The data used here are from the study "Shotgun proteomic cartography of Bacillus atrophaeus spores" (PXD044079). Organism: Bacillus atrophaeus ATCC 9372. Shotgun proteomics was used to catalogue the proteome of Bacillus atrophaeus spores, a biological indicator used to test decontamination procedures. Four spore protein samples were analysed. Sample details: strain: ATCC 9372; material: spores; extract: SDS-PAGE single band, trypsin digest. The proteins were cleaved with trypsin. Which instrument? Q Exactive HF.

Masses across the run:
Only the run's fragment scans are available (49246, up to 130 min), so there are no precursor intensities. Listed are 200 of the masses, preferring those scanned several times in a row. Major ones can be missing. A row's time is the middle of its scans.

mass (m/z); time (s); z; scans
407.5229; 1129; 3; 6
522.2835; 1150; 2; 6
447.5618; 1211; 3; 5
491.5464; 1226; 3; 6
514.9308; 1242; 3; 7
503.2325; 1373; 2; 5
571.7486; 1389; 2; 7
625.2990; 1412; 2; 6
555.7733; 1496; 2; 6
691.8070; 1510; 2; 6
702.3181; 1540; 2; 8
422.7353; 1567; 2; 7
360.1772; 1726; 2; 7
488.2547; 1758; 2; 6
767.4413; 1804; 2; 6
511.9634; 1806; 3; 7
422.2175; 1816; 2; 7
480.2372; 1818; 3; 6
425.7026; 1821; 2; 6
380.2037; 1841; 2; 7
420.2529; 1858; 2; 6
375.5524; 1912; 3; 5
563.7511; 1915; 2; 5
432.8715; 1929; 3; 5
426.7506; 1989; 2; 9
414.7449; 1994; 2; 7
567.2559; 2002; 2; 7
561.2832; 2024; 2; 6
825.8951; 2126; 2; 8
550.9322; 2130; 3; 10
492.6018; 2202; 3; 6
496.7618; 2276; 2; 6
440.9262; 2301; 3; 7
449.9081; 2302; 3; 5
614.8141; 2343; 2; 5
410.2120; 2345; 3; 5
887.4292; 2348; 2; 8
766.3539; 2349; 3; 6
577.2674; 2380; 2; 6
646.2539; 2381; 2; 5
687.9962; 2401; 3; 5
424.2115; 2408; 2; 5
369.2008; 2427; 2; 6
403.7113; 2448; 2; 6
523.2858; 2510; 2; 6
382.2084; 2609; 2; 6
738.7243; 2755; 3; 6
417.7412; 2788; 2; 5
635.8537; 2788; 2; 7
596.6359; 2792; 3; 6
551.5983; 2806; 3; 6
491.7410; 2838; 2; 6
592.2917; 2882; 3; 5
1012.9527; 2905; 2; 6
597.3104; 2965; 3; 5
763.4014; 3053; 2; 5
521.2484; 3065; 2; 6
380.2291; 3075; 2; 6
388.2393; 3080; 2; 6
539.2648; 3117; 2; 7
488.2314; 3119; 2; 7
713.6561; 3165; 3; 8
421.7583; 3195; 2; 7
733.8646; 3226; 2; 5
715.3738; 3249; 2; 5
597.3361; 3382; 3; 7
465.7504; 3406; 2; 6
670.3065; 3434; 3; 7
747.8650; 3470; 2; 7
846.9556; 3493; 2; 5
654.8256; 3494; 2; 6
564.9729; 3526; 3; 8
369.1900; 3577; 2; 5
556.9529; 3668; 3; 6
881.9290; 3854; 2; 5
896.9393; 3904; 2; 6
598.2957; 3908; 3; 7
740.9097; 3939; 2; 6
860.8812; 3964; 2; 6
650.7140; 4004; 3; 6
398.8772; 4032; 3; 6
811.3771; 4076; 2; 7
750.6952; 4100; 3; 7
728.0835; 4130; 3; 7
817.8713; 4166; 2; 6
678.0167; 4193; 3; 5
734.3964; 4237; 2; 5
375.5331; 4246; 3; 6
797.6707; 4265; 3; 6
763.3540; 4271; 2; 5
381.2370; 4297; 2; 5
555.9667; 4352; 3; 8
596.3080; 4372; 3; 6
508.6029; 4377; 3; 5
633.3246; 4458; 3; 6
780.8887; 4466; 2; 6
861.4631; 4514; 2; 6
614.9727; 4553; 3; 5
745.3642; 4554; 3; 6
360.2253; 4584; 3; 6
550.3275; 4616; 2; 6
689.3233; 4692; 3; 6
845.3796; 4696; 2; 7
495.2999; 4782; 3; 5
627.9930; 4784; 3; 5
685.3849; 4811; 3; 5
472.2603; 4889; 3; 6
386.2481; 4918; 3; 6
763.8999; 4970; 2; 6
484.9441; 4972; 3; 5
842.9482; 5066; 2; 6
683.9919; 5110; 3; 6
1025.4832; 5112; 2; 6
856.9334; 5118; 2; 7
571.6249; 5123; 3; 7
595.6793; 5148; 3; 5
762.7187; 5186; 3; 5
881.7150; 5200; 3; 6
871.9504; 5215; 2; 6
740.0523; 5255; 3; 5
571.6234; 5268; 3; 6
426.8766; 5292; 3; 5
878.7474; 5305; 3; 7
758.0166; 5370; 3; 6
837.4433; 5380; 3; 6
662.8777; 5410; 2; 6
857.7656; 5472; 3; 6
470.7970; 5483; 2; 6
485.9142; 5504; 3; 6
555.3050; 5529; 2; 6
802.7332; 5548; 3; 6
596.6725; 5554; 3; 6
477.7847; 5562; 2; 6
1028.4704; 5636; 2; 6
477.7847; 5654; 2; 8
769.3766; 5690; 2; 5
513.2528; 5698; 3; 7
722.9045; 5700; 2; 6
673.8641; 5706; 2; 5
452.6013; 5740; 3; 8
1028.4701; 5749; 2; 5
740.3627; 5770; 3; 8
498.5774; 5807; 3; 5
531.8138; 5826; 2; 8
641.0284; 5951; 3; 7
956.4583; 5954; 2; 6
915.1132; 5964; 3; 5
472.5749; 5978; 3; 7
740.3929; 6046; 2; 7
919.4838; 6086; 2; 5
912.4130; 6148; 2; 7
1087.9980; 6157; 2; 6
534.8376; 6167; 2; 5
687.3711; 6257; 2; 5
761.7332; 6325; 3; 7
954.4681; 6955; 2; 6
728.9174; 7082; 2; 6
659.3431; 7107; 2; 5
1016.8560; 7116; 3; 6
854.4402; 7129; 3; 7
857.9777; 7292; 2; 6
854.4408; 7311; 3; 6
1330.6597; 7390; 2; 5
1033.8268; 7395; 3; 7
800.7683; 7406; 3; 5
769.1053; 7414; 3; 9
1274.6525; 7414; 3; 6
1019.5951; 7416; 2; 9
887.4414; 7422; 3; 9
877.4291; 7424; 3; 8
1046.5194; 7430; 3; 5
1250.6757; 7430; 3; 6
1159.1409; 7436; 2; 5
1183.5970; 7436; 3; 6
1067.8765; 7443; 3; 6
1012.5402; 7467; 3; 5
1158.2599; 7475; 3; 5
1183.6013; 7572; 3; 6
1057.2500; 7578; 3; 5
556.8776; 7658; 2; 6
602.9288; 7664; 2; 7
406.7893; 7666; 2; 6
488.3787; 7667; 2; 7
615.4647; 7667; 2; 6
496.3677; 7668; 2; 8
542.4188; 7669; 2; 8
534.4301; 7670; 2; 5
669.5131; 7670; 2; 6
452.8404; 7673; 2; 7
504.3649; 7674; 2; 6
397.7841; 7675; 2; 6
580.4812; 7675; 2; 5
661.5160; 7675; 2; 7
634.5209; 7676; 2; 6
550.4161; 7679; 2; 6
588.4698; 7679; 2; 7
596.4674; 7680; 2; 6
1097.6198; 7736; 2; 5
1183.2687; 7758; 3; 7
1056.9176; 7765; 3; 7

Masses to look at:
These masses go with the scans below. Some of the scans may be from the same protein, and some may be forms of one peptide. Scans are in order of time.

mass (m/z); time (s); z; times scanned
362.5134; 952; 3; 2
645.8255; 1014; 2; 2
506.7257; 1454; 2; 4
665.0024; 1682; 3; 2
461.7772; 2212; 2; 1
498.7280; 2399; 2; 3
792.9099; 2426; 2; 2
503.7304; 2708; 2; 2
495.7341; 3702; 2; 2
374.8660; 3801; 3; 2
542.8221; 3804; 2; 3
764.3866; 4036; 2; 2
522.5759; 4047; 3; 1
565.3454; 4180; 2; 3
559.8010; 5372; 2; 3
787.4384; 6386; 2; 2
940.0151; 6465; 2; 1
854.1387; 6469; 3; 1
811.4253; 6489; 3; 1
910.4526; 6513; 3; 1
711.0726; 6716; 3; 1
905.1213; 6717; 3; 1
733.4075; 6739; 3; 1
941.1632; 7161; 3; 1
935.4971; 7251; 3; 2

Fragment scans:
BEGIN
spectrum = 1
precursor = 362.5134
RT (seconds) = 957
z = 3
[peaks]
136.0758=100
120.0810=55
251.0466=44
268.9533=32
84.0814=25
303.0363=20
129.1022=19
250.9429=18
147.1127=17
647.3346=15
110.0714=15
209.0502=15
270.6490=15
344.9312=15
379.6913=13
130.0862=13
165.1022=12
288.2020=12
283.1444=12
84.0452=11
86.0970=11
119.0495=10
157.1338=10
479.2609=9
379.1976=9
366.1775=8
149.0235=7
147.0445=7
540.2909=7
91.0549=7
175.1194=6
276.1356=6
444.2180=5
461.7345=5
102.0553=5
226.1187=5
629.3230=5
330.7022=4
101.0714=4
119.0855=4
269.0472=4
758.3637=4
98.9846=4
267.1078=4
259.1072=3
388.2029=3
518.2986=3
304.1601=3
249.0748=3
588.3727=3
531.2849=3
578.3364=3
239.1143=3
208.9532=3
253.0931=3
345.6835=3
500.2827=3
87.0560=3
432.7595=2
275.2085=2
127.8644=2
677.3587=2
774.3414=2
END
Peptide matches:
#1 YFQEENKK - secure, 99%
Identified fragments:
136.0758,imm Y
120.0810,imm F
84.0814,imm K-NH3
129.1022,y1-H2O+
147.1127,y1+
647.3346,y5+
379.6913,y6-NH3++
130.0862,y1-NH3+
283.1444,a2+
84.0452,imm E-H2O
379.1976,y6-H2O++
461.7345,y7++
102.0553,imm E
629.3230,y5-H2O+
101.0714,imm Q
758.3637,y6-NH3+
388.2029,y6++
518.2986,y4+
500.2827,y4-H2O+
87.0560,imm N
275.2085,y2+

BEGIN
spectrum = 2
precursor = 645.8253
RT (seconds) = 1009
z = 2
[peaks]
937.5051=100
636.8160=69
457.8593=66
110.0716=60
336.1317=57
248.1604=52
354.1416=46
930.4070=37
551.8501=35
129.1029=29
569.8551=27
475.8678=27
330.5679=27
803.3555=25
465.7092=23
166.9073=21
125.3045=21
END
Peptide matches:
#1 ESHPHDVQITK - probable, 90%
Identified fragments:
937.5051,y8+
636.8160,parent-H2O++
110.0716,imm H
336.1317,b3-H2O+
248.1604,y2+
354.1416,b3+
930.4070,b8+
129.1029,y1-H2O+
465.7092,b8++

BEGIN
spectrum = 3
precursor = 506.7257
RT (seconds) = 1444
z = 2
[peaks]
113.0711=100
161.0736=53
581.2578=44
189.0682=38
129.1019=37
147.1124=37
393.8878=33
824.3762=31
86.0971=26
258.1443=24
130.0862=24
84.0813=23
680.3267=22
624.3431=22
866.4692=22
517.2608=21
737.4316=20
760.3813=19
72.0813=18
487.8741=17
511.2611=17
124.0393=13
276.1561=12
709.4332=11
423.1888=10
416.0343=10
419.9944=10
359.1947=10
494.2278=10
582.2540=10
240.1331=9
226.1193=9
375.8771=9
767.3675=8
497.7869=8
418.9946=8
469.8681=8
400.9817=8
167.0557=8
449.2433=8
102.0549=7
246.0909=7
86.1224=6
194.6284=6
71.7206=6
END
Peptide matches:
#1 GMGSVSAM[Oxidation]EK - secure, 99%
Identified fragments:
161.0736,a2+
581.2578,y5+
189.0682,b2+
129.1019,y1-H2O+
147.1124,y1+
824.3762,y8+
258.1443,y2-H2O+
130.0862,y1-NH3+
84.0813,imm K-NH3
680.3267,y6+
517.2608,y5-CH4SO+
760.3813,y8-CH4SO+
72.0813,imm V
276.1561,y2+
423.1888,y3+
359.1947,y3-CH4SO+
494.2278,y4+
767.3675,y7+
102.0549,imm E
246.0909,b3+
Probable co-eluting peptide: RPQELIEK, charge 2, m/z 506.79; its peaks: b4+ 511.2611, b5+ 624.3431, b6+ 737.4316, b7+ 866.4692

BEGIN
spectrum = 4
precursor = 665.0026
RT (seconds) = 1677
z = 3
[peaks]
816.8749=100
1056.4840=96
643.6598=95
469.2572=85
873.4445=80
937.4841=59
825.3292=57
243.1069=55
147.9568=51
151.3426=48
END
Peptide matches:
#1 M[Oxidation]TGAGLRESHPHDVQITK - uncertain, 60%
Identified fragments:
816.8749,b15++
1056.4840,b10+
469.2572,y8++

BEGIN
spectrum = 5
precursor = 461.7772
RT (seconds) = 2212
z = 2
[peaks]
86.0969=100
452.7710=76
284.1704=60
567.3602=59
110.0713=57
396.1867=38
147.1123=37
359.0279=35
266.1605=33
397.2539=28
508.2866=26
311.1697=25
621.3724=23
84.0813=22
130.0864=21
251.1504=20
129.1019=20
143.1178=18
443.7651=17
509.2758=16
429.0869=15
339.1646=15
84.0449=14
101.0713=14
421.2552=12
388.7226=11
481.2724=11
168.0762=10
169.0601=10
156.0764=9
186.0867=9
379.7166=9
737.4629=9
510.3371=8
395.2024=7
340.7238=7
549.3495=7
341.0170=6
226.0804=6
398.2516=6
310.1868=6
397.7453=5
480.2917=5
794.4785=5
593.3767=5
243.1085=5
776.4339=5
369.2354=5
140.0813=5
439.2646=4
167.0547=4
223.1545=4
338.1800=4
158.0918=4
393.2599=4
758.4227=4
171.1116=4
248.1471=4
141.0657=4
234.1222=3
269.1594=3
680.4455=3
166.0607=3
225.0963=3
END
Peptide matches:
#1 QGGLGIIHK - secure, 99%
Identified fragments:
86.0969,imm L/I
452.7710,parent-H2O++
284.1704,y2+
567.3602,y5+
110.0713,imm H
396.1867,b5-NH3+
147.1123,y1+
266.1605,y2-H2O+
397.2539,y3+
508.2866,b6-H2O+
621.3724,b7-H2O+
84.0813,imm K-NH3
130.0864,y1-NH3+
251.1504,int IH
129.1019,y1-H2O+
143.1178,int GL-CO
339.1646,b4-NH3+
84.0449,imm Q-NH3
101.0713,a1+
421.2552,int GIIH
388.7226,b8++
168.0762,b2-H2O+
169.0601,b2-NH3+
186.0867,b2+
379.7166,b8-H2O++
737.4629,y7+
510.3371,y4+
395.2024,b5-H2O+
340.7238,y6++
226.0804,b3-NH3+
397.7453,y8++
794.4785,y8+
243.1085,b3+
776.4339,b8+
369.2354,y7++
223.1545,int IH-CO
338.1800,b4-H2O+
158.0918,a2+
758.4227,b8-H2O+
171.1116,int GL
680.4455,y6+
225.0963,b3-H2O+

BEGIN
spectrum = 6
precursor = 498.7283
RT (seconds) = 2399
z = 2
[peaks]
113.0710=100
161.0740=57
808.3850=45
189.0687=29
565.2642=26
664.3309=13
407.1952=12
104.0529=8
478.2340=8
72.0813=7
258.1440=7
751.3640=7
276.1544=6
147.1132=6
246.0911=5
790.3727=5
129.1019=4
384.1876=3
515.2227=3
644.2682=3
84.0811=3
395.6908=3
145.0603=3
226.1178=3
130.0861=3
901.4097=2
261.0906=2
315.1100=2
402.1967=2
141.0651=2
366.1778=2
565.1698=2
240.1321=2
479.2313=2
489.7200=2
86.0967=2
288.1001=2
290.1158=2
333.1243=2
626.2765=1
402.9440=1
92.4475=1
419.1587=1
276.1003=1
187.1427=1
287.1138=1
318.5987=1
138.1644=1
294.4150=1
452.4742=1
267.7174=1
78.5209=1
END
Against scan 3, the neutral mass is about 15.99 Da lighter. The peaks in common include scan 3's b2+, b3+, y1+ and y2+. Shifted by that mass: that scan's y3+ to 407.1952, y4+ to 478.2340, y5+ to 565.2642, y6+ to 664.3309, y7+ to 751.3640.
Peptide matches:
#1 GMGSVSAMEK - secure, 99%
Identified fragments:
161.0740,a2+
808.3850,y8+
189.0687,b2+
565.2642,y5+
664.3309,y6+
407.1952,y3+
104.0529,imm M
478.2340,y4+
72.0813,imm V
258.1440,y2-H2O+
751.3640,y7+
276.1544,y2+
147.1132,y1+
246.0911,b3+
790.3727,y8-H2O+
129.1019,y1-H2O+
84.0811,imm K-NH3
395.6908,y8-H2O++
145.0603,int GS
130.0861,y1-NH3+
261.0906,int ME
315.1100,b4-H2O+
489.7200,parent-H2O++
290.1158,int SAM
333.1243,b4+
419.1587,int SAME
276.1003,int MGS

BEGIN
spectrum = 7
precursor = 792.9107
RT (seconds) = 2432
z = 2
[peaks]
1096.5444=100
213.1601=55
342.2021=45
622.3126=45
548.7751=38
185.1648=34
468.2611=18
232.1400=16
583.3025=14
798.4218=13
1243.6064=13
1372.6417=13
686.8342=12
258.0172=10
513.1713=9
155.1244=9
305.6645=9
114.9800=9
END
Peptide matches:
#1 VIEFPNSSKDVHGR - secure, 99%
Identified fragments:
1096.5444,y10+
213.1601,b2+
342.2021,b3+
622.3126,y11++
548.7751,y10++
185.1648,a2+
468.2611,y4+
232.1400,y2+
583.3025,y5+
798.4218,y7+
1243.6064,y11+
1372.6417,y12+
686.8342,y12++

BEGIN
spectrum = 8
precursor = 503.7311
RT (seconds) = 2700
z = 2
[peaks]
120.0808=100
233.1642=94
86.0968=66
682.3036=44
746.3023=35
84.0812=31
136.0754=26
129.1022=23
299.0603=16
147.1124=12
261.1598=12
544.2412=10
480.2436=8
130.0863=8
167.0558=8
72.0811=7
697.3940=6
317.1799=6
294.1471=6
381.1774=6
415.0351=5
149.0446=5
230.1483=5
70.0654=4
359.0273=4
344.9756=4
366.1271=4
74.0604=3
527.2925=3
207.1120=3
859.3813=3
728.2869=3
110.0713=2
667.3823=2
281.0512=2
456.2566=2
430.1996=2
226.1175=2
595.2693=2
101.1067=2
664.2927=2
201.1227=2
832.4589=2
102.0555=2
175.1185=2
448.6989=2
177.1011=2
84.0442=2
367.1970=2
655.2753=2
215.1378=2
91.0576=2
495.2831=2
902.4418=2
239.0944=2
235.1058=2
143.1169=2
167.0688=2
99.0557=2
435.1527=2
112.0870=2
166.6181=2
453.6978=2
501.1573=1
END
Peptide matches:
#1 FISDYSM[Oxidation]K - secure, 99%
Identified fragments:
120.0808,imm F
233.1642,a2+
86.0968,imm L/I
682.3036,y6-CH4SO+
746.3023,y6+
84.0812,imm K-NH3
136.0754,imm Y
129.1022,y1-H2O+
147.1124,y1+
261.1598,b2+
544.2412,y4+
480.2436,y4-CH4SO+
130.0863,y1-NH3+
317.1799,y3-CH4SO+
294.1471,y2+
381.1774,y3+
230.1483,y2-CH4SO+
366.1271,int SDY
859.3813,y7+
728.2869,y6-H2O+
430.1996,y7++
595.2693,y5-CH4SO+
101.1067,imm K
201.1227,int IS

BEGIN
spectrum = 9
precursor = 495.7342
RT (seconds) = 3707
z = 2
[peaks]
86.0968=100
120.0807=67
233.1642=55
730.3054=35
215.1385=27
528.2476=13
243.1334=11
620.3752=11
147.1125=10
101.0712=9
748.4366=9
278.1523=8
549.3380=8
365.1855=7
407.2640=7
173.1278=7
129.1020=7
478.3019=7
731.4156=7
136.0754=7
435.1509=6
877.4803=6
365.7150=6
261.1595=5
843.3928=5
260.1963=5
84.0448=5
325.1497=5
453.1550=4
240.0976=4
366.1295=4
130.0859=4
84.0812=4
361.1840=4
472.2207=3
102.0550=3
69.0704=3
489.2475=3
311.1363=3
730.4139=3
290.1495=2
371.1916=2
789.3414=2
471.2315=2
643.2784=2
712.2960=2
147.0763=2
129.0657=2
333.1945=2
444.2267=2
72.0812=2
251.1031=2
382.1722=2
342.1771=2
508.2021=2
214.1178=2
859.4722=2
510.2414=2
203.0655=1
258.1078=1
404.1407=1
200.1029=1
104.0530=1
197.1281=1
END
Relative to scan 8, this peptide measures about 15.99 Da lighter. Recurring here: scan 8's b2+ and y1+. Shifted by that mass: that scan's y2+ to 278.1523, y3+ to 365.1855, y4+ to 528.2476, y6+ to 730.3054, y7+ to 843.3928.
Peptide matches:
#1 FISDYSMK - secure, 99%
Identified fragments:
86.0968,imm L/I
120.0807,imm F
233.1642,a2+
730.3054,y6+
528.2476,y4+
147.1125,y1+
278.1523,y2+
365.1855,y3+
129.1020,y1-H2O+
136.0754,imm Y
261.1595,b2+
843.3928,y7+
366.1295,int SDY
130.0859,y1-NH3+
84.0812,imm K-NH3
643.2784,y5+
712.2960,y6-H2O+
251.1031,int YS
510.2414,y4-H2O+
203.0655,int SD
104.0530,imm M
Probable co-eluting peptide: IEQAAAFIK, charge 2, m/z 495.78; its peaks: b2+ 243.1334, y2+ 260.1963, b3+ 371.1916, y3+ 407.2640, y4+ 478.3019, y5+ 549.3380, y6+ 620.3752, y7+ 748.4366, y8+ 877.4803

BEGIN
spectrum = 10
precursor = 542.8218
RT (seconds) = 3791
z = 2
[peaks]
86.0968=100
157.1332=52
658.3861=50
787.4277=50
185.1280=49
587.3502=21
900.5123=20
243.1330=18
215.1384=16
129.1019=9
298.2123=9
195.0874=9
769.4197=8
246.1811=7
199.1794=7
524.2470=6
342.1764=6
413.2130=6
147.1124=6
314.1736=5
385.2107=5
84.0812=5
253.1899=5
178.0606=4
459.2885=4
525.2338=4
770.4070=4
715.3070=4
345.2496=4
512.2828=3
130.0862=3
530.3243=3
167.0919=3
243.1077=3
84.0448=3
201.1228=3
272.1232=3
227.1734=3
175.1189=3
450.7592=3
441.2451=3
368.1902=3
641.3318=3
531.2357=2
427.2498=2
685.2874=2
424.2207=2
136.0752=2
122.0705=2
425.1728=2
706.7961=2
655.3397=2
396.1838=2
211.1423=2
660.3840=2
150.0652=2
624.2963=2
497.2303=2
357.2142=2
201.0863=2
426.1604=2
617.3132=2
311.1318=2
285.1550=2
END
Peptide matches:
#1 ALIEAGANVVK - secure, 99%
Identified fragments:
86.0968,imm L/I
157.1332,a2+
658.3861,y7+
787.4277,y8+
185.1280,b2+
587.3502,y6+
900.5123,y9+
243.1330,int IE
215.1384,int IE-CO
129.1019,y1-H2O+
298.2123,b3+
769.4197,y8-H2O+
246.1811,y2+
199.1794,int LI-CO
342.1764,int GANV
147.1124,y1+
385.2107,y8-H2O++
84.0812,imm K-NH3
459.2885,y4+
770.4070,y8-NH3+
345.2496,y3+
130.0862,y1-NH3+
530.3243,y5+
243.1077,int GAN
84.0448,imm E-H2O
227.1734,int LI
450.7592,y9++
427.2498,b4+
201.0863,int EA
285.1550,int ANV

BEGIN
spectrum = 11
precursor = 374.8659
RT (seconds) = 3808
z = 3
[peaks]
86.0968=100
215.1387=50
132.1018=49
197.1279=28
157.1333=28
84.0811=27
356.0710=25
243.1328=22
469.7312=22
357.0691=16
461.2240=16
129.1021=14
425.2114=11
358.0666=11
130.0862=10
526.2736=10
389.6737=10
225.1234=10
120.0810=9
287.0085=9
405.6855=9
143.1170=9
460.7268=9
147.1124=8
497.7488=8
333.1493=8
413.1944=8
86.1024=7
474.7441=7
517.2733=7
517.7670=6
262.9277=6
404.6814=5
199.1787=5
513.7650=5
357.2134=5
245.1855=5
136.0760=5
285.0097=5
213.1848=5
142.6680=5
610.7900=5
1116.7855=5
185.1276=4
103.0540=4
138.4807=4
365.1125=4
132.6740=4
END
Peptide matches:
#1 ALIEAGANVVK plus a calcium ion in place of two protons (+37.947 Da), site not determined - uncertain, 40%
Identified fragments:
86.0968,imm L/I
157.1333,a2+
84.0811,imm K-NH3
469.7312,y9++
461.2240,y9-NH3++
129.1021,y1-H2O+
130.0862,y1-NH3+
526.2736,y10++
460.7268,y9-H2O++
147.1124,y1+
413.1944,y8++
517.2733,y10-H2O++
517.7670,y10-NH3++
404.6814,y8-NH3++
185.1276,b2+

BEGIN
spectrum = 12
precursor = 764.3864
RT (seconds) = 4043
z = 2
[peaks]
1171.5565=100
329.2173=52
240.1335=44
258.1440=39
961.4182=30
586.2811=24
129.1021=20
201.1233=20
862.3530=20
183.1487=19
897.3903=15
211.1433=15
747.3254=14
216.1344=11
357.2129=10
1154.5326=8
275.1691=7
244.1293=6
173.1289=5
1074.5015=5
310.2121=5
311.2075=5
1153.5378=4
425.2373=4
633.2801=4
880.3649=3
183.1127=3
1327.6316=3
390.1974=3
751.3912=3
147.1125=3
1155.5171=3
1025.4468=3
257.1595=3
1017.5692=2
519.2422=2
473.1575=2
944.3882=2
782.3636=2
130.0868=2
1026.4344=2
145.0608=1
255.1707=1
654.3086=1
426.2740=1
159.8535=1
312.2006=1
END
Peptide matches:
#1 ISGVPIVDNNEDQK - secure, 99%
Identified fragments:
1171.5565,y10+
329.2173,a4+
240.1335,b3-H2O+
258.1440,b3+
961.4182,y8+
586.2811,y10++
129.1021,y1-H2O+
201.1233,b2+
862.3530,y7+
183.1487,int PI-CO
211.1433,int PI
747.3254,y6+
357.2129,b4+
1154.5326,y10-NH3+
275.1691,y2+
244.1293,int SGV
173.1289,a2+
1074.5015,y9+
310.2121,int VPI
1153.5378,y10-H2O+
425.2373,int PIVD
633.2801,y5+
183.1127,b2-H2O+
390.1974,y3+
147.1125,y1+
257.1595,y2-H2O+
519.2422,y4+
944.3882,y8-NH3+
130.0868,y1-NH3+
145.0608,int SG

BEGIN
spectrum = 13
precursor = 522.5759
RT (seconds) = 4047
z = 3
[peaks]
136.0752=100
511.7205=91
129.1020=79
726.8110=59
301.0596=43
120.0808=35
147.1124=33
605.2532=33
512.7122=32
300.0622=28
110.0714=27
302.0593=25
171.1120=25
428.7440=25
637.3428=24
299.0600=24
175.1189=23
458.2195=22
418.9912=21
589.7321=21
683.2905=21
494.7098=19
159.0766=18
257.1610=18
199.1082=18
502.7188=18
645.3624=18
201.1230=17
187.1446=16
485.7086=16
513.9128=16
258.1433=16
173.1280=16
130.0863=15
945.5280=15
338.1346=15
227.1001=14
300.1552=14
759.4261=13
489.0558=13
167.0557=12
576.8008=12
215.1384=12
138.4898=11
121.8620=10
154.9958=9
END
Peptide matches:
#1 ISGVPIVDNNEDQK and a calcium ion in place of two protons (+37.947 Da), position not fixed by the fragments - uncertain, 40%
Identified fragments:
129.1020,y1-H2O+
726.8110,y13++
147.1124,y1+
605.2532,y10++
683.2905,y12++
257.1610,y2-H2O+
201.1230,b2+
258.1433,b3+
173.1280,a2+
130.0863,y1-NH3+

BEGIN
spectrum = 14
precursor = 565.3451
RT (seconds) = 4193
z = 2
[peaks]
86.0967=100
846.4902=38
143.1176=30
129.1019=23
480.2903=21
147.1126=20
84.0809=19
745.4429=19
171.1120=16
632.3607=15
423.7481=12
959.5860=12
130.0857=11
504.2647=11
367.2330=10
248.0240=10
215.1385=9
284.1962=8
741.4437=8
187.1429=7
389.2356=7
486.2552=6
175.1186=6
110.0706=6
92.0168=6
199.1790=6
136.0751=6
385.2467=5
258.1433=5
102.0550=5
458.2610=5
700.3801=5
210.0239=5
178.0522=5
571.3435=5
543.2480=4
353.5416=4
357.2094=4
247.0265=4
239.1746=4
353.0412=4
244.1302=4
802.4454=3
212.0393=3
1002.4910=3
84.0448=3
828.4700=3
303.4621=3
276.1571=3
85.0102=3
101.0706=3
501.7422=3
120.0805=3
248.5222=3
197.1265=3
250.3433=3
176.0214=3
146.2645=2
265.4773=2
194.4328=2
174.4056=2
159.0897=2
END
Peptide matches:
#1 GLITIKDIEK - secure, 99%
Identified fragments:
86.0967,imm L/I
846.4902,y7+
143.1176,a2+
129.1019,y1-H2O+
480.2903,y8++
147.1126,y1+
84.0809,imm K-NH3
745.4429,y6+
171.1120,b2+
632.3607,y5+
423.7481,y7++
959.5860,y8+
130.0857,y1-NH3+
504.2647,y4+
367.2330,b4-H2O+
215.1385,int IT
284.1962,b3+
741.4437,b7+
187.1429,int IT-CO
389.2356,y3+
486.2552,y4-H2O+
385.2467,b4+
258.1433,y2-H2O+
102.0550,imm E
458.2610,int TIKD
357.2094,int IKD
244.1302,int KD
84.0448,imm E-H2O
828.4700,y7-H2O+
276.1571,y2+
197.1265,int IT-H2O

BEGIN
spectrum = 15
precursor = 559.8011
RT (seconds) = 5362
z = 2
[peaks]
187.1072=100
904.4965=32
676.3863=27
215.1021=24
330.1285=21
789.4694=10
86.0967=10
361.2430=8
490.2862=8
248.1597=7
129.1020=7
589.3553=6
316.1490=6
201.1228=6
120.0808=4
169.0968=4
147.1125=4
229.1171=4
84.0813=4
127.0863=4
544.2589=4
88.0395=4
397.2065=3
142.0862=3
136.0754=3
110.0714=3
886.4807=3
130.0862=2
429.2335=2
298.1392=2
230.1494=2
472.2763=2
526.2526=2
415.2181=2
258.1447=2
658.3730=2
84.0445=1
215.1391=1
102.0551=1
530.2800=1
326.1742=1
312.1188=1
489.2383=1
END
Peptide matches:
#1 DVDLSVELTK - secure, 99%
Identified fragments:
187.1072,a2+
904.4965,y8+
676.3863,y6+
215.1021,b2+
330.1285,b3+
789.4694,y7+
86.0967,imm L/I
361.2430,y3+
490.2862,y4+
248.1597,y2+
129.1020,y1-H2O+
589.3553,y5+
316.1490,int DLS
201.1228,int LS
147.1125,y1+
229.1171,int DL
84.0813,imm K-NH3
88.0395,a1+
886.4807,y8-H2O+
130.0862,y1-NH3+
429.2335,int LSVE
298.1392,int DLS-H2O
230.1494,y2-H2O+
472.2763,y4-H2O+
415.2181,int VDLS
658.3730,y6-H2O+
84.0445,imm E-H2O
215.1391,int LT
102.0551,imm E
312.1188,b3-H2O+

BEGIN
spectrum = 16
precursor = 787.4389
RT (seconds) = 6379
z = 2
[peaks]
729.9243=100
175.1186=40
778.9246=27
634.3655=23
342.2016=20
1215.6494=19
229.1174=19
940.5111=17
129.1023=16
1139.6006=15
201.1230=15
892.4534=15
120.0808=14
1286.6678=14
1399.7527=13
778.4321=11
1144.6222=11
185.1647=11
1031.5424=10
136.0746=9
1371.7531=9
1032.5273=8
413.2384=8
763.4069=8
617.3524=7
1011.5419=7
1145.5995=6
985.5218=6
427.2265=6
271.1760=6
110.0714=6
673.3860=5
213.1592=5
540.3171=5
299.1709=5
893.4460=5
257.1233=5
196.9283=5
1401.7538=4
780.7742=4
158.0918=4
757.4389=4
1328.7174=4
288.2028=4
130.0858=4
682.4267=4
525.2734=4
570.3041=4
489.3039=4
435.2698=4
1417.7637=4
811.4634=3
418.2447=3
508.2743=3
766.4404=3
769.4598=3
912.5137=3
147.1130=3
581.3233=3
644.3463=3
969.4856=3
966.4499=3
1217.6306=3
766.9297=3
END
Peptide matches:
#1 DLLALREEAQFIR - secure, 99%
Identified fragments:
729.9243,y12++
175.1186,y1+
778.9246,parent-NH3++
634.3655,y5+
342.2016,b3+
1215.6494,y10-NH3+
229.1174,b2+
940.5111,b8+
1139.6006,b10+
201.1230,a2+
892.4534,y7+
120.0808,imm F
1286.6678,b11+
1399.7527,b12+
778.4321,parent-H2O++
1371.7531,a12+
413.2384,b4+
763.4069,y6+
1011.5419,b9+
271.1760,y2-NH3+
673.3860,y11++
158.0918,y1-NH3+
1328.7174,y11-NH3+
288.2028,y2+
682.4267,b6+
570.3041,b10++
435.2698,y3+
811.4634,b7+
418.2447,y3-NH3+
912.5137,a8+
581.3233,y9++

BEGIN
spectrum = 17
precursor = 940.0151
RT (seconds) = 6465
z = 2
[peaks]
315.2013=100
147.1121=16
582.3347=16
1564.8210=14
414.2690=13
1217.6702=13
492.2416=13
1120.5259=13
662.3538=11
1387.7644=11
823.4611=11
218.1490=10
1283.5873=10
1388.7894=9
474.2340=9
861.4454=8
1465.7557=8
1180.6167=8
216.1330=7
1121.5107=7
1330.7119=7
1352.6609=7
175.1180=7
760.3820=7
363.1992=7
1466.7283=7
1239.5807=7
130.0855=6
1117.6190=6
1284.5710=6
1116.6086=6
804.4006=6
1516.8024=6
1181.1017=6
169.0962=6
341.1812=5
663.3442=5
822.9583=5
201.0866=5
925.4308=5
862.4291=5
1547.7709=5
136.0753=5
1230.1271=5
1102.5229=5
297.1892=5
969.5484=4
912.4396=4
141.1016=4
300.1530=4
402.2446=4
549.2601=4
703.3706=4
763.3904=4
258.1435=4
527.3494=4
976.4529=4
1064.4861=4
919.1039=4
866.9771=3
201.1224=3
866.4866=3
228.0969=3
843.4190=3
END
Peptide matches:
#1 FSKEGLTFDDVLLVPAK - secure, 99%
Identified fragments:
315.2013,y3+
147.1121,y1+
1564.8210,b14+
414.2690,y4+
1217.6702,y11+
492.2416,b4+
662.3538,b6+
1387.7644,y13+
218.1490,y2+
474.2340,b4-H2O+
1465.7557,b13+
216.1330,int SK
1352.6609,b12+
363.1992,b3+
1239.5807,b11+
130.0855,y1-NH3+
1117.6190,y10+ M+1
1116.6086,y10+
1516.8024,y14+
169.0962,int PA
822.9583,y15++
1547.7709,b14-NH3+
297.1892,y3-H2O+
969.5484,y9+
141.1016,int PA-CO
300.1530,int EGL
549.2601,b5+
763.3904,b7+
258.1435,int KE
527.3494,y5+
201.1224,y2-NH3+
866.4866,y16++

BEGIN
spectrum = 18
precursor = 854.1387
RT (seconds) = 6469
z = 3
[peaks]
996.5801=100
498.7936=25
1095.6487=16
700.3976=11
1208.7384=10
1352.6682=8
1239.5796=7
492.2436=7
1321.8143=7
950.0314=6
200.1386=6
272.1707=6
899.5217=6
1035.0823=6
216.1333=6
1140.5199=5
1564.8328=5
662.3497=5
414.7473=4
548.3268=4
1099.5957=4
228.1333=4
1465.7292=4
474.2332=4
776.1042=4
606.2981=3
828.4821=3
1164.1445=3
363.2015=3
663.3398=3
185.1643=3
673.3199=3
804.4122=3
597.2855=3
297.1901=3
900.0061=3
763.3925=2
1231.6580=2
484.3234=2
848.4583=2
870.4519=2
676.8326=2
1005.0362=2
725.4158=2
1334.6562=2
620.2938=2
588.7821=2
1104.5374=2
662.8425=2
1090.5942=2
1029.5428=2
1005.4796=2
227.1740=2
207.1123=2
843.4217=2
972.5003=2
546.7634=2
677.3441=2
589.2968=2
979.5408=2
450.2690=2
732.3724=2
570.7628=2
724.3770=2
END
Against scan 17, this peptide measures about 681.38 Da heavier. Recurring here: that scan's b3+, b4+, b6+, b7+, b11+, b12+ and b14+. Shifted by that mass: that scan's y1+ to 828.4821 (y7+ here), y2+ to 899.5217 (y8+ here), y3+ to 996.5801 (y9+ here), y4+ to 1095.6487 (y10+ here), y5+ to 1208.7384 (y11+ here).
Peptide matches:
#1 FSKEGLTFDDVLLVPAKSEVLPR - secure, 99%
Identified fragments:
996.5801,y9+
498.7936,y9++
1095.6487,y10+
700.3976,y6+
1208.7384,y11+
1352.6682,b12+
1239.5796,b11+
492.2436,b4+
1321.8143,y12+
950.0314,y17++
200.1386,int AK
272.1707,y2+
899.5217,y8+
1035.0823,y19++
216.1333,int SK
1140.5199,b10+
1564.8328,b14+
662.3497,b6+
414.7473,y7++
548.3268,y10++
1099.5957,y20++
474.2332,b4-H2O+
776.1042,y21+++
828.4821,y7+
363.2015,b3+
297.1901,int PAK
763.3925,b7+
484.3234,y4+
848.4583,parent-NH3+++
676.8326,b12++
1334.6562,b12-H2O+
620.2938,b11++
1090.5942,y20-H2O++
227.1740,int LL
207.1123,a2+
979.5408,y9-NH3+
450.2690,y8++
570.7628,b10++
724.3770,b13-H2O++

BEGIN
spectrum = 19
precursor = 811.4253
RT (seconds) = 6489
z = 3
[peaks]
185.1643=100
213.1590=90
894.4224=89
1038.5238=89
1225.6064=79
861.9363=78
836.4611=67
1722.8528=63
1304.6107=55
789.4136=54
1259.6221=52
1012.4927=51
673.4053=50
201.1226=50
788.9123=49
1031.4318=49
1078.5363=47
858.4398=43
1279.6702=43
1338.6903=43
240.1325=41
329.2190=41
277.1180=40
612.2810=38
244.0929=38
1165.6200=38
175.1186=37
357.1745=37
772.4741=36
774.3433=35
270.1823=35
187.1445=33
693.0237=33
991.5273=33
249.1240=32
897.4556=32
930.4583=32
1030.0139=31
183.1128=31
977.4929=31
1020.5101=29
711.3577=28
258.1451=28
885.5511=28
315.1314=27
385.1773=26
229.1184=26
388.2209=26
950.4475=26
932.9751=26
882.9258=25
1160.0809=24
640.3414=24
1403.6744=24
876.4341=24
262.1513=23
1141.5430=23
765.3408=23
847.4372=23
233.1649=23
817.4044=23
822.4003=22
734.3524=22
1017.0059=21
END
Peptide matches:
#1 ISGVPIVDNNEDQKLVGIITNR and a potassium ion in place of a proton (+37.956 Da), position not fixed by the fragments - uncertain, 40%
Identified fragments:
1038.5238,y18++
673.4053,y6+
201.1226,b2+
240.1325,b3-H2O+
175.1186,y1+
772.4741,y7+
774.3433,b14++
270.1823,int LVG
991.5273,b10-H2O+
1030.0139,y18-NH3++
183.1128,b2-H2O+
258.1451,b3+
885.5511,y8+
1160.0809,y21++
765.3408,b14-H2O++
817.4044,y14-H2O++
822.4003,b15-NH3++

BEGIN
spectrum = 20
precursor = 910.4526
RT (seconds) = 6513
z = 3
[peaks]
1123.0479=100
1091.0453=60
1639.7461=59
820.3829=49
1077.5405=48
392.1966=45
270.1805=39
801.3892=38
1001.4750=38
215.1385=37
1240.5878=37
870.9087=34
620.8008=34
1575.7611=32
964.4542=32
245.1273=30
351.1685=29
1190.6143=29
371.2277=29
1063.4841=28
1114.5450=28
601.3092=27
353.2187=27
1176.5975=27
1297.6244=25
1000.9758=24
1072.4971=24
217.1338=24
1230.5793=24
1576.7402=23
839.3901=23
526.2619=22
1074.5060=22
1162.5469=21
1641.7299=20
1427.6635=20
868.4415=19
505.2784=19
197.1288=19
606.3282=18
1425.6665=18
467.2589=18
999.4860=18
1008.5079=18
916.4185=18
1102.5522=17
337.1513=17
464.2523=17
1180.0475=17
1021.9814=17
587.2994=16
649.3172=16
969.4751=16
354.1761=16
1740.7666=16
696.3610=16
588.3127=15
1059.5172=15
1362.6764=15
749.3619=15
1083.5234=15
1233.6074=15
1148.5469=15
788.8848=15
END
Peptide matches:
#1 GVITNPFFLTPDHQVFDAEHLM[Oxidation]GK - secure, 99%
Identified fragments:
1123.0479,y19++
1639.7461,y14+
820.3829,y14++
392.1966,y7-H2O++
270.1805,b3+
801.3892,y7+
1001.4750,y17++ M+1
215.1385,int IT
870.9087,y15++
245.1273,int PF
351.1685,y3+
371.2277,b4+
1063.4841,y9+
601.3092,y5+
353.2187,b4-H2O+
1000.9758,y17++
217.1338,int PF-CO
1230.5793,y21++
1074.5060,y18++
1162.5469,y10+
1427.6635,y12+
505.2784,int PFFL
197.1288,int IT-H2O
606.3282,int PFFLT
467.2589,b5-H2O+
999.4860,y9-CH4SO+
916.4185,y8+
464.2523,y4+
1180.0475,y20++

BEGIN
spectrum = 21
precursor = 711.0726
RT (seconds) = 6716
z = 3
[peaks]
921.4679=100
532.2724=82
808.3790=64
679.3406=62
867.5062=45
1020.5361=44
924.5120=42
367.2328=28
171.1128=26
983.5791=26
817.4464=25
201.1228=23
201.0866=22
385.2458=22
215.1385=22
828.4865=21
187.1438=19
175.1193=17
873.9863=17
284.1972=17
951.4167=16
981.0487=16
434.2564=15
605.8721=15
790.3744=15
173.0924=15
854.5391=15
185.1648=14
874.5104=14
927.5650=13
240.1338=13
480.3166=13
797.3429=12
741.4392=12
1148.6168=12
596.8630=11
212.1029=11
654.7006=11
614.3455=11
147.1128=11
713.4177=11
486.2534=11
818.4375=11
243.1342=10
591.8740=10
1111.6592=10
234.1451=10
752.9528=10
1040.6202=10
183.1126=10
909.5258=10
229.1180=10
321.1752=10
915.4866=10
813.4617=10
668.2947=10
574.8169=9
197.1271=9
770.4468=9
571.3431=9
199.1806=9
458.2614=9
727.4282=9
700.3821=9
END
Compared with scan 14, the neutral mass is about 1001.52 Da heavier. Recurring here: scan 14's b2+, b3+, b4+, b7+ and y1+. Shifted by that mass, divided by the ion's charge: that scan's y7++ to 924.5120 (y16++ here), y8++ to 981.0487 (y17++ here).
Peptide matches:
#1 GLITIKDIEKVIEFPNSSK - secure, 99%
Identified fragments:
921.4679,y8+
532.2724,y5+
808.3790,y7+
679.3406,y6+
1020.5361,y9+
924.5120,y16++
367.2328,b4-H2O+
171.1128,b2+
983.5791,b9+
817.4464,y14++
201.1228,int DI-CO
385.2458,b4+
215.1385,int IT
187.1438,int IT-CO
873.9863,y15++
284.1972,b3+
981.0487,y17++
605.8721,b11++
790.3744,y7-H2O+
854.5391,b8+
480.3166,b5-H2O+
741.4392,b7+
1148.6168,y10+
596.8630,b11-H2O++
212.1029,int PN
147.1128,y1+
486.2534,int KDIE
243.1342,int IE
1111.6592,b10+
234.1451,y2+
229.1180,int DI
321.1752,y3+
574.8169,y10++
197.1271,int IT-H2O
458.2614,int TIKD

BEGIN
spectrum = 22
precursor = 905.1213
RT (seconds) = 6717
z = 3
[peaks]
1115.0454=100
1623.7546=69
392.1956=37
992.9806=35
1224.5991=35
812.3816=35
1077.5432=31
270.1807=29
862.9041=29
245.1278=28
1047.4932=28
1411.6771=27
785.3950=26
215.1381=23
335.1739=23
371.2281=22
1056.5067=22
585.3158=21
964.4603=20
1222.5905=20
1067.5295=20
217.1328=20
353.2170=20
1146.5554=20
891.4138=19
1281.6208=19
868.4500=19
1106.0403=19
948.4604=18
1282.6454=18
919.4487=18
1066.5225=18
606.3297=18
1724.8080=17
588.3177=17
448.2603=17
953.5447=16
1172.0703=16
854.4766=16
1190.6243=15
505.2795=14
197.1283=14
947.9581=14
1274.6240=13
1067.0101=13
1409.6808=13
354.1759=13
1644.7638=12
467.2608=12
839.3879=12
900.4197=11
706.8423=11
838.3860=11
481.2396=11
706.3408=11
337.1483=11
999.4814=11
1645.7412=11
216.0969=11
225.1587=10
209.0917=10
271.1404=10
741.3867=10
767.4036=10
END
Relative to scan 20, this peptide measures about 15.99 Da lighter. The peaks in common include that scan's b3+ and b4+. Shifted by that mass: that scan's y3+ to 335.1739, y4+ to 448.2603, y5+ to 585.3158, y7+ to 785.3950, y8+ to 900.4197.
Peptide matches:
#1 GVITNPFFLTPDHQVFDAEHLMGK - secure, 99%
Identified fragments:
1115.0454,y19++
1623.7546,y14+
392.1956,int PFF
992.9806,y17++
812.3816,y14++
270.1807,b3+
862.9041,y15++
245.1278,int PF
1047.4932,y9+
1411.6771,y12+
785.3950,y7+
215.1381,int IT
335.1739,y3+
371.2281,b4+
1056.5067,b19-NH3++
585.3158,y5+
1222.5905,y21++
217.1328,int PF-CO
353.2170,b4-H2O+
1146.5554,y10+
1106.0403,y19-H2O++
919.4487,y16++
1066.5225,y18++
606.3297,int PFFLT
1724.8080,y15+
448.2603,y4+
1172.0703,y20++
505.2795,int PFFL
197.1283,int IT-H2O
1274.6240,y11+
467.2608,b5-H2O+
900.4197,y8+
706.8423,y12++ M+1
706.3408,y12++
216.0969,int TN

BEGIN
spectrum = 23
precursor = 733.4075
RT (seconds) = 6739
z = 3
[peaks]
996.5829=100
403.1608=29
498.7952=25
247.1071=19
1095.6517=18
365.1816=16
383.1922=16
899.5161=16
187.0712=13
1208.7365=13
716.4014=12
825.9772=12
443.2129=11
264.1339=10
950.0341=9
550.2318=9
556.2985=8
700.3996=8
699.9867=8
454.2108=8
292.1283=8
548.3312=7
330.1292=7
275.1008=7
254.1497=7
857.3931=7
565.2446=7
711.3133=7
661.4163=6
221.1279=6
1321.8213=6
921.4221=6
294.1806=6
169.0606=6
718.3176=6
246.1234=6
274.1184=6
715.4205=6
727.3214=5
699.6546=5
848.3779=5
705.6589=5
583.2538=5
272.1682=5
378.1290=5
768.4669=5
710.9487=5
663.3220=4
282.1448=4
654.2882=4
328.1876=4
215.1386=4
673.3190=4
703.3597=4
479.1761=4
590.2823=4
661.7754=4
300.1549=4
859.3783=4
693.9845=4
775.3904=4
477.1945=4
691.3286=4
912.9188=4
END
Against scan 18, the neutral mass is about 362.19 Da lighter. The peaks in common include that scan's y6+, y9+, y9++, y10+, y10++, y11+, y12+ and y17++. Moved by the same mass: that scan's b6+ to 300.1549 (b3+ here).
Peptide matches:
#1 EGLTFDDVLLVPAKSEVLPR - secure, 99%
Identified fragments:
996.5829,y9+
498.7952,y9++
1095.6517,y10+
383.1922,b4-H2O+
187.0712,b2+
1208.7365,y11+
825.9772,y15++
443.2129,int DDVL
950.0341,y17++
700.3996,y6+
548.3312,y10++
330.1292,int DDV
661.4163,y12++
1321.8213,y12+
169.0606,b2-H2O+
272.1682,y2+
378.1290,int FDD
768.4669,y14++
710.9487,y13++
282.1448,b3-H2O+
328.1876,int DVL
215.1386,int LT
479.1761,int TFDD
300.1549,b3+
859.3783,b8-H2O+
477.1945,int FDDV

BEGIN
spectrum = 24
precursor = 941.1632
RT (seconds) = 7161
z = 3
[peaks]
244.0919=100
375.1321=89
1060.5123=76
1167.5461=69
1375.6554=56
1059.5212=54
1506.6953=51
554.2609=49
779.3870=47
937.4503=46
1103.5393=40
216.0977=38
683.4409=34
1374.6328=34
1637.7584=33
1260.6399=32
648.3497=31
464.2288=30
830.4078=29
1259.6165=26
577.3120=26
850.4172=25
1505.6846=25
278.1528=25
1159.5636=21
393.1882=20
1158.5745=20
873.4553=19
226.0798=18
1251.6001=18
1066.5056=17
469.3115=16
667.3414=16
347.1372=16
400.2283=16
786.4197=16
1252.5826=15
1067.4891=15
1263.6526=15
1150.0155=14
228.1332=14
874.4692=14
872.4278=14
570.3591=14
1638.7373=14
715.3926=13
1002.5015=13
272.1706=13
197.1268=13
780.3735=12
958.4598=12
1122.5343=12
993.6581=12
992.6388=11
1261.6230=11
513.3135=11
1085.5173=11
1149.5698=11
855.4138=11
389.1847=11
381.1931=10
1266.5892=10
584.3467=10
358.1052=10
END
Peptide matches:
#1 TLKLNIPVISAGMDTVTESAMAIAM[Oxidation]AR as its M+1 isotope - probable, 90%
Identified fragments:
375.1321,int AGMD
1060.5123,y21-H2O++
1167.5461,y11+
779.3870,y7+
937.4503,y9+
216.0977,int SAG
683.4409,b6+
648.3497,y6+
464.2288,y4+
577.3120,y5+
850.4172,y8+
393.1882,y3+
873.4553,y9-CH4SO+
1066.5056,y10+
469.3115,int LKLN
347.1372,int SAGM
400.2283,y4-CH4SO+
570.3591,b5+
715.3926,y7-CH4SO+
1002.5015,y10-CH4SO+
197.1268,b2-H2O+
992.6388,b9+
513.3135,y5-CH4SO+
584.3467,y6-CH4SO+

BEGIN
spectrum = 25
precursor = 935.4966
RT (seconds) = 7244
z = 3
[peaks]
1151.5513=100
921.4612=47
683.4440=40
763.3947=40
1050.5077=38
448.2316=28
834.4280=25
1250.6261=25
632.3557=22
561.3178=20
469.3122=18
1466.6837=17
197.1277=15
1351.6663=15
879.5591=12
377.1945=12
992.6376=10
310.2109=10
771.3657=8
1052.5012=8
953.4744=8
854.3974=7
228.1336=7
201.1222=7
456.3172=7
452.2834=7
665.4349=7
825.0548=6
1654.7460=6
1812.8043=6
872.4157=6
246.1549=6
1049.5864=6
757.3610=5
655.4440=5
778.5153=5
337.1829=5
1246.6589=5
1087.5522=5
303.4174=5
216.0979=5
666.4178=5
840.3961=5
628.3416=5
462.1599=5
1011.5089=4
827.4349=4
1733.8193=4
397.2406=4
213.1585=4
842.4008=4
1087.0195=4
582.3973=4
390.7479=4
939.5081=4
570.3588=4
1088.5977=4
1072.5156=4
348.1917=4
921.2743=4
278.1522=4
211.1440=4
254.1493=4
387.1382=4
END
Peptide matches:
#1 TLKLNIPVISAGMDTVTESAMAIAMAR - secure, 99%
Identified fragments:
1151.5513,y11+
921.4612,y9+
683.4440,b6+
763.3947,y7+
1050.5077,y10+
448.2316,y4+
834.4280,y8+
1250.6261,y12+
632.3557,y6+
561.3178,y5+
469.3122,int LKLN
1466.6837,y14+
197.1277,b2-H2O+
1351.6663,y13+
879.5591,b8+
377.1945,y3+
992.6376,b9+
310.2109,int IPV
1052.5012,y21-H2O++
854.3974,y17-H2O++
228.1336,int LN
201.1222,int IS
456.3172,b4+
665.4349,b6-H2O+
1654.7460,y16+
1812.8043,y18+
246.1549,y2+
655.4440,a6+
216.0979,int SAG
666.4178,b6-NH3+
397.2406,int PVIS
213.1585,int VI
390.7479,b7++
570.3588,b5+
211.1440,int IP

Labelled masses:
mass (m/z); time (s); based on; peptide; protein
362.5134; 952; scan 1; YFQEENKK; guaB
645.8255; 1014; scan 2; ESHPHDVQITK; guaB
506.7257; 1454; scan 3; GMGSVSAM[Oxidation]EK; guaB
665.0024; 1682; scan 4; M[Oxidation]TGAGLRESHPHDVQITK (uncertain); guaB, if the peptide is right
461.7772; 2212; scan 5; QGGLGIIHK; guaB
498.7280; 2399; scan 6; GMGSVSAMEK; guaB
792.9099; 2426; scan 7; VIEFPNSSKDVHGR; guaB
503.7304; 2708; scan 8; FISDYSM[Oxidation]K; guaB
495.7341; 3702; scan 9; FISDYSMK; guaB
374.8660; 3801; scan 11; ALIEAGANVVK plus a calcium ion in place of two protons (+37.947 Da), site not determined (only a guess); guaB, if the peptide is right
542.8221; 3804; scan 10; ALIEAGANVVK; guaB
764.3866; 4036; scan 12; ISGVPIVDNNEDQK; guaB
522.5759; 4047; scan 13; ISGVPIVDNNEDQK and a calcium ion in place of two protons (+37.947 Da), position not fixed by the fragments (only a guess); guaB, if the peptide is right
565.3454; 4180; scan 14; GLITIKDIEK; guaB
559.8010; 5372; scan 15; DVDLSVELTK; guaB
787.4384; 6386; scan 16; DLLALREEAQFIR; guaB
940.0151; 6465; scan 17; FSKEGLTFDDVLLVPAK; guaB
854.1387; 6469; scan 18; FSKEGLTFDDVLLVPAKSEVLPR; guaB
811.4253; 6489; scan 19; ISGVPIVDNNEDQKLVGIITNR with a potassium ion in place of a proton (+37.956 Da); the site is not settled (only a guess); guaB, if the peptide is right
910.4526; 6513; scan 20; GVITNPFFLTPDHQVFDAEHLM[Oxidation]GK; guaB
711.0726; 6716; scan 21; GLITIKDIEKVIEFPNSSK; guaB
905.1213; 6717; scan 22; GVITNPFFLTPDHQVFDAEHLMGK; guaB
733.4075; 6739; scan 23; EGLTFDDVLLVPAKSEVLPR; guaB
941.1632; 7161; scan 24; TLKLNIPVISAGMDTVTESAMAIAM[Oxidation]AR as its M+1 isotope; guaB
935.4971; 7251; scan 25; TLKLNIPVISAGMDTVTESAMAIAMAR; guaB

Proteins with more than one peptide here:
- Scans 1, 2, 3, 5, 6, 7, 8, 9, 10, 12, 14, 15, 16, 17, 18, 20, 21, 22, 23, 24 and 25: 17 peptides of Inosine-5'-monophosphate dehydrogenase (guaB, A0ABM5M3C1). These scans cover residues 6-74, 94-117, 120-133, 145-152, 197-220, 289-299, 390-399, 405-412, 450-462 and 470-480 of its 488 residues. Scans 4, 11, 13 and 19 may belong here too.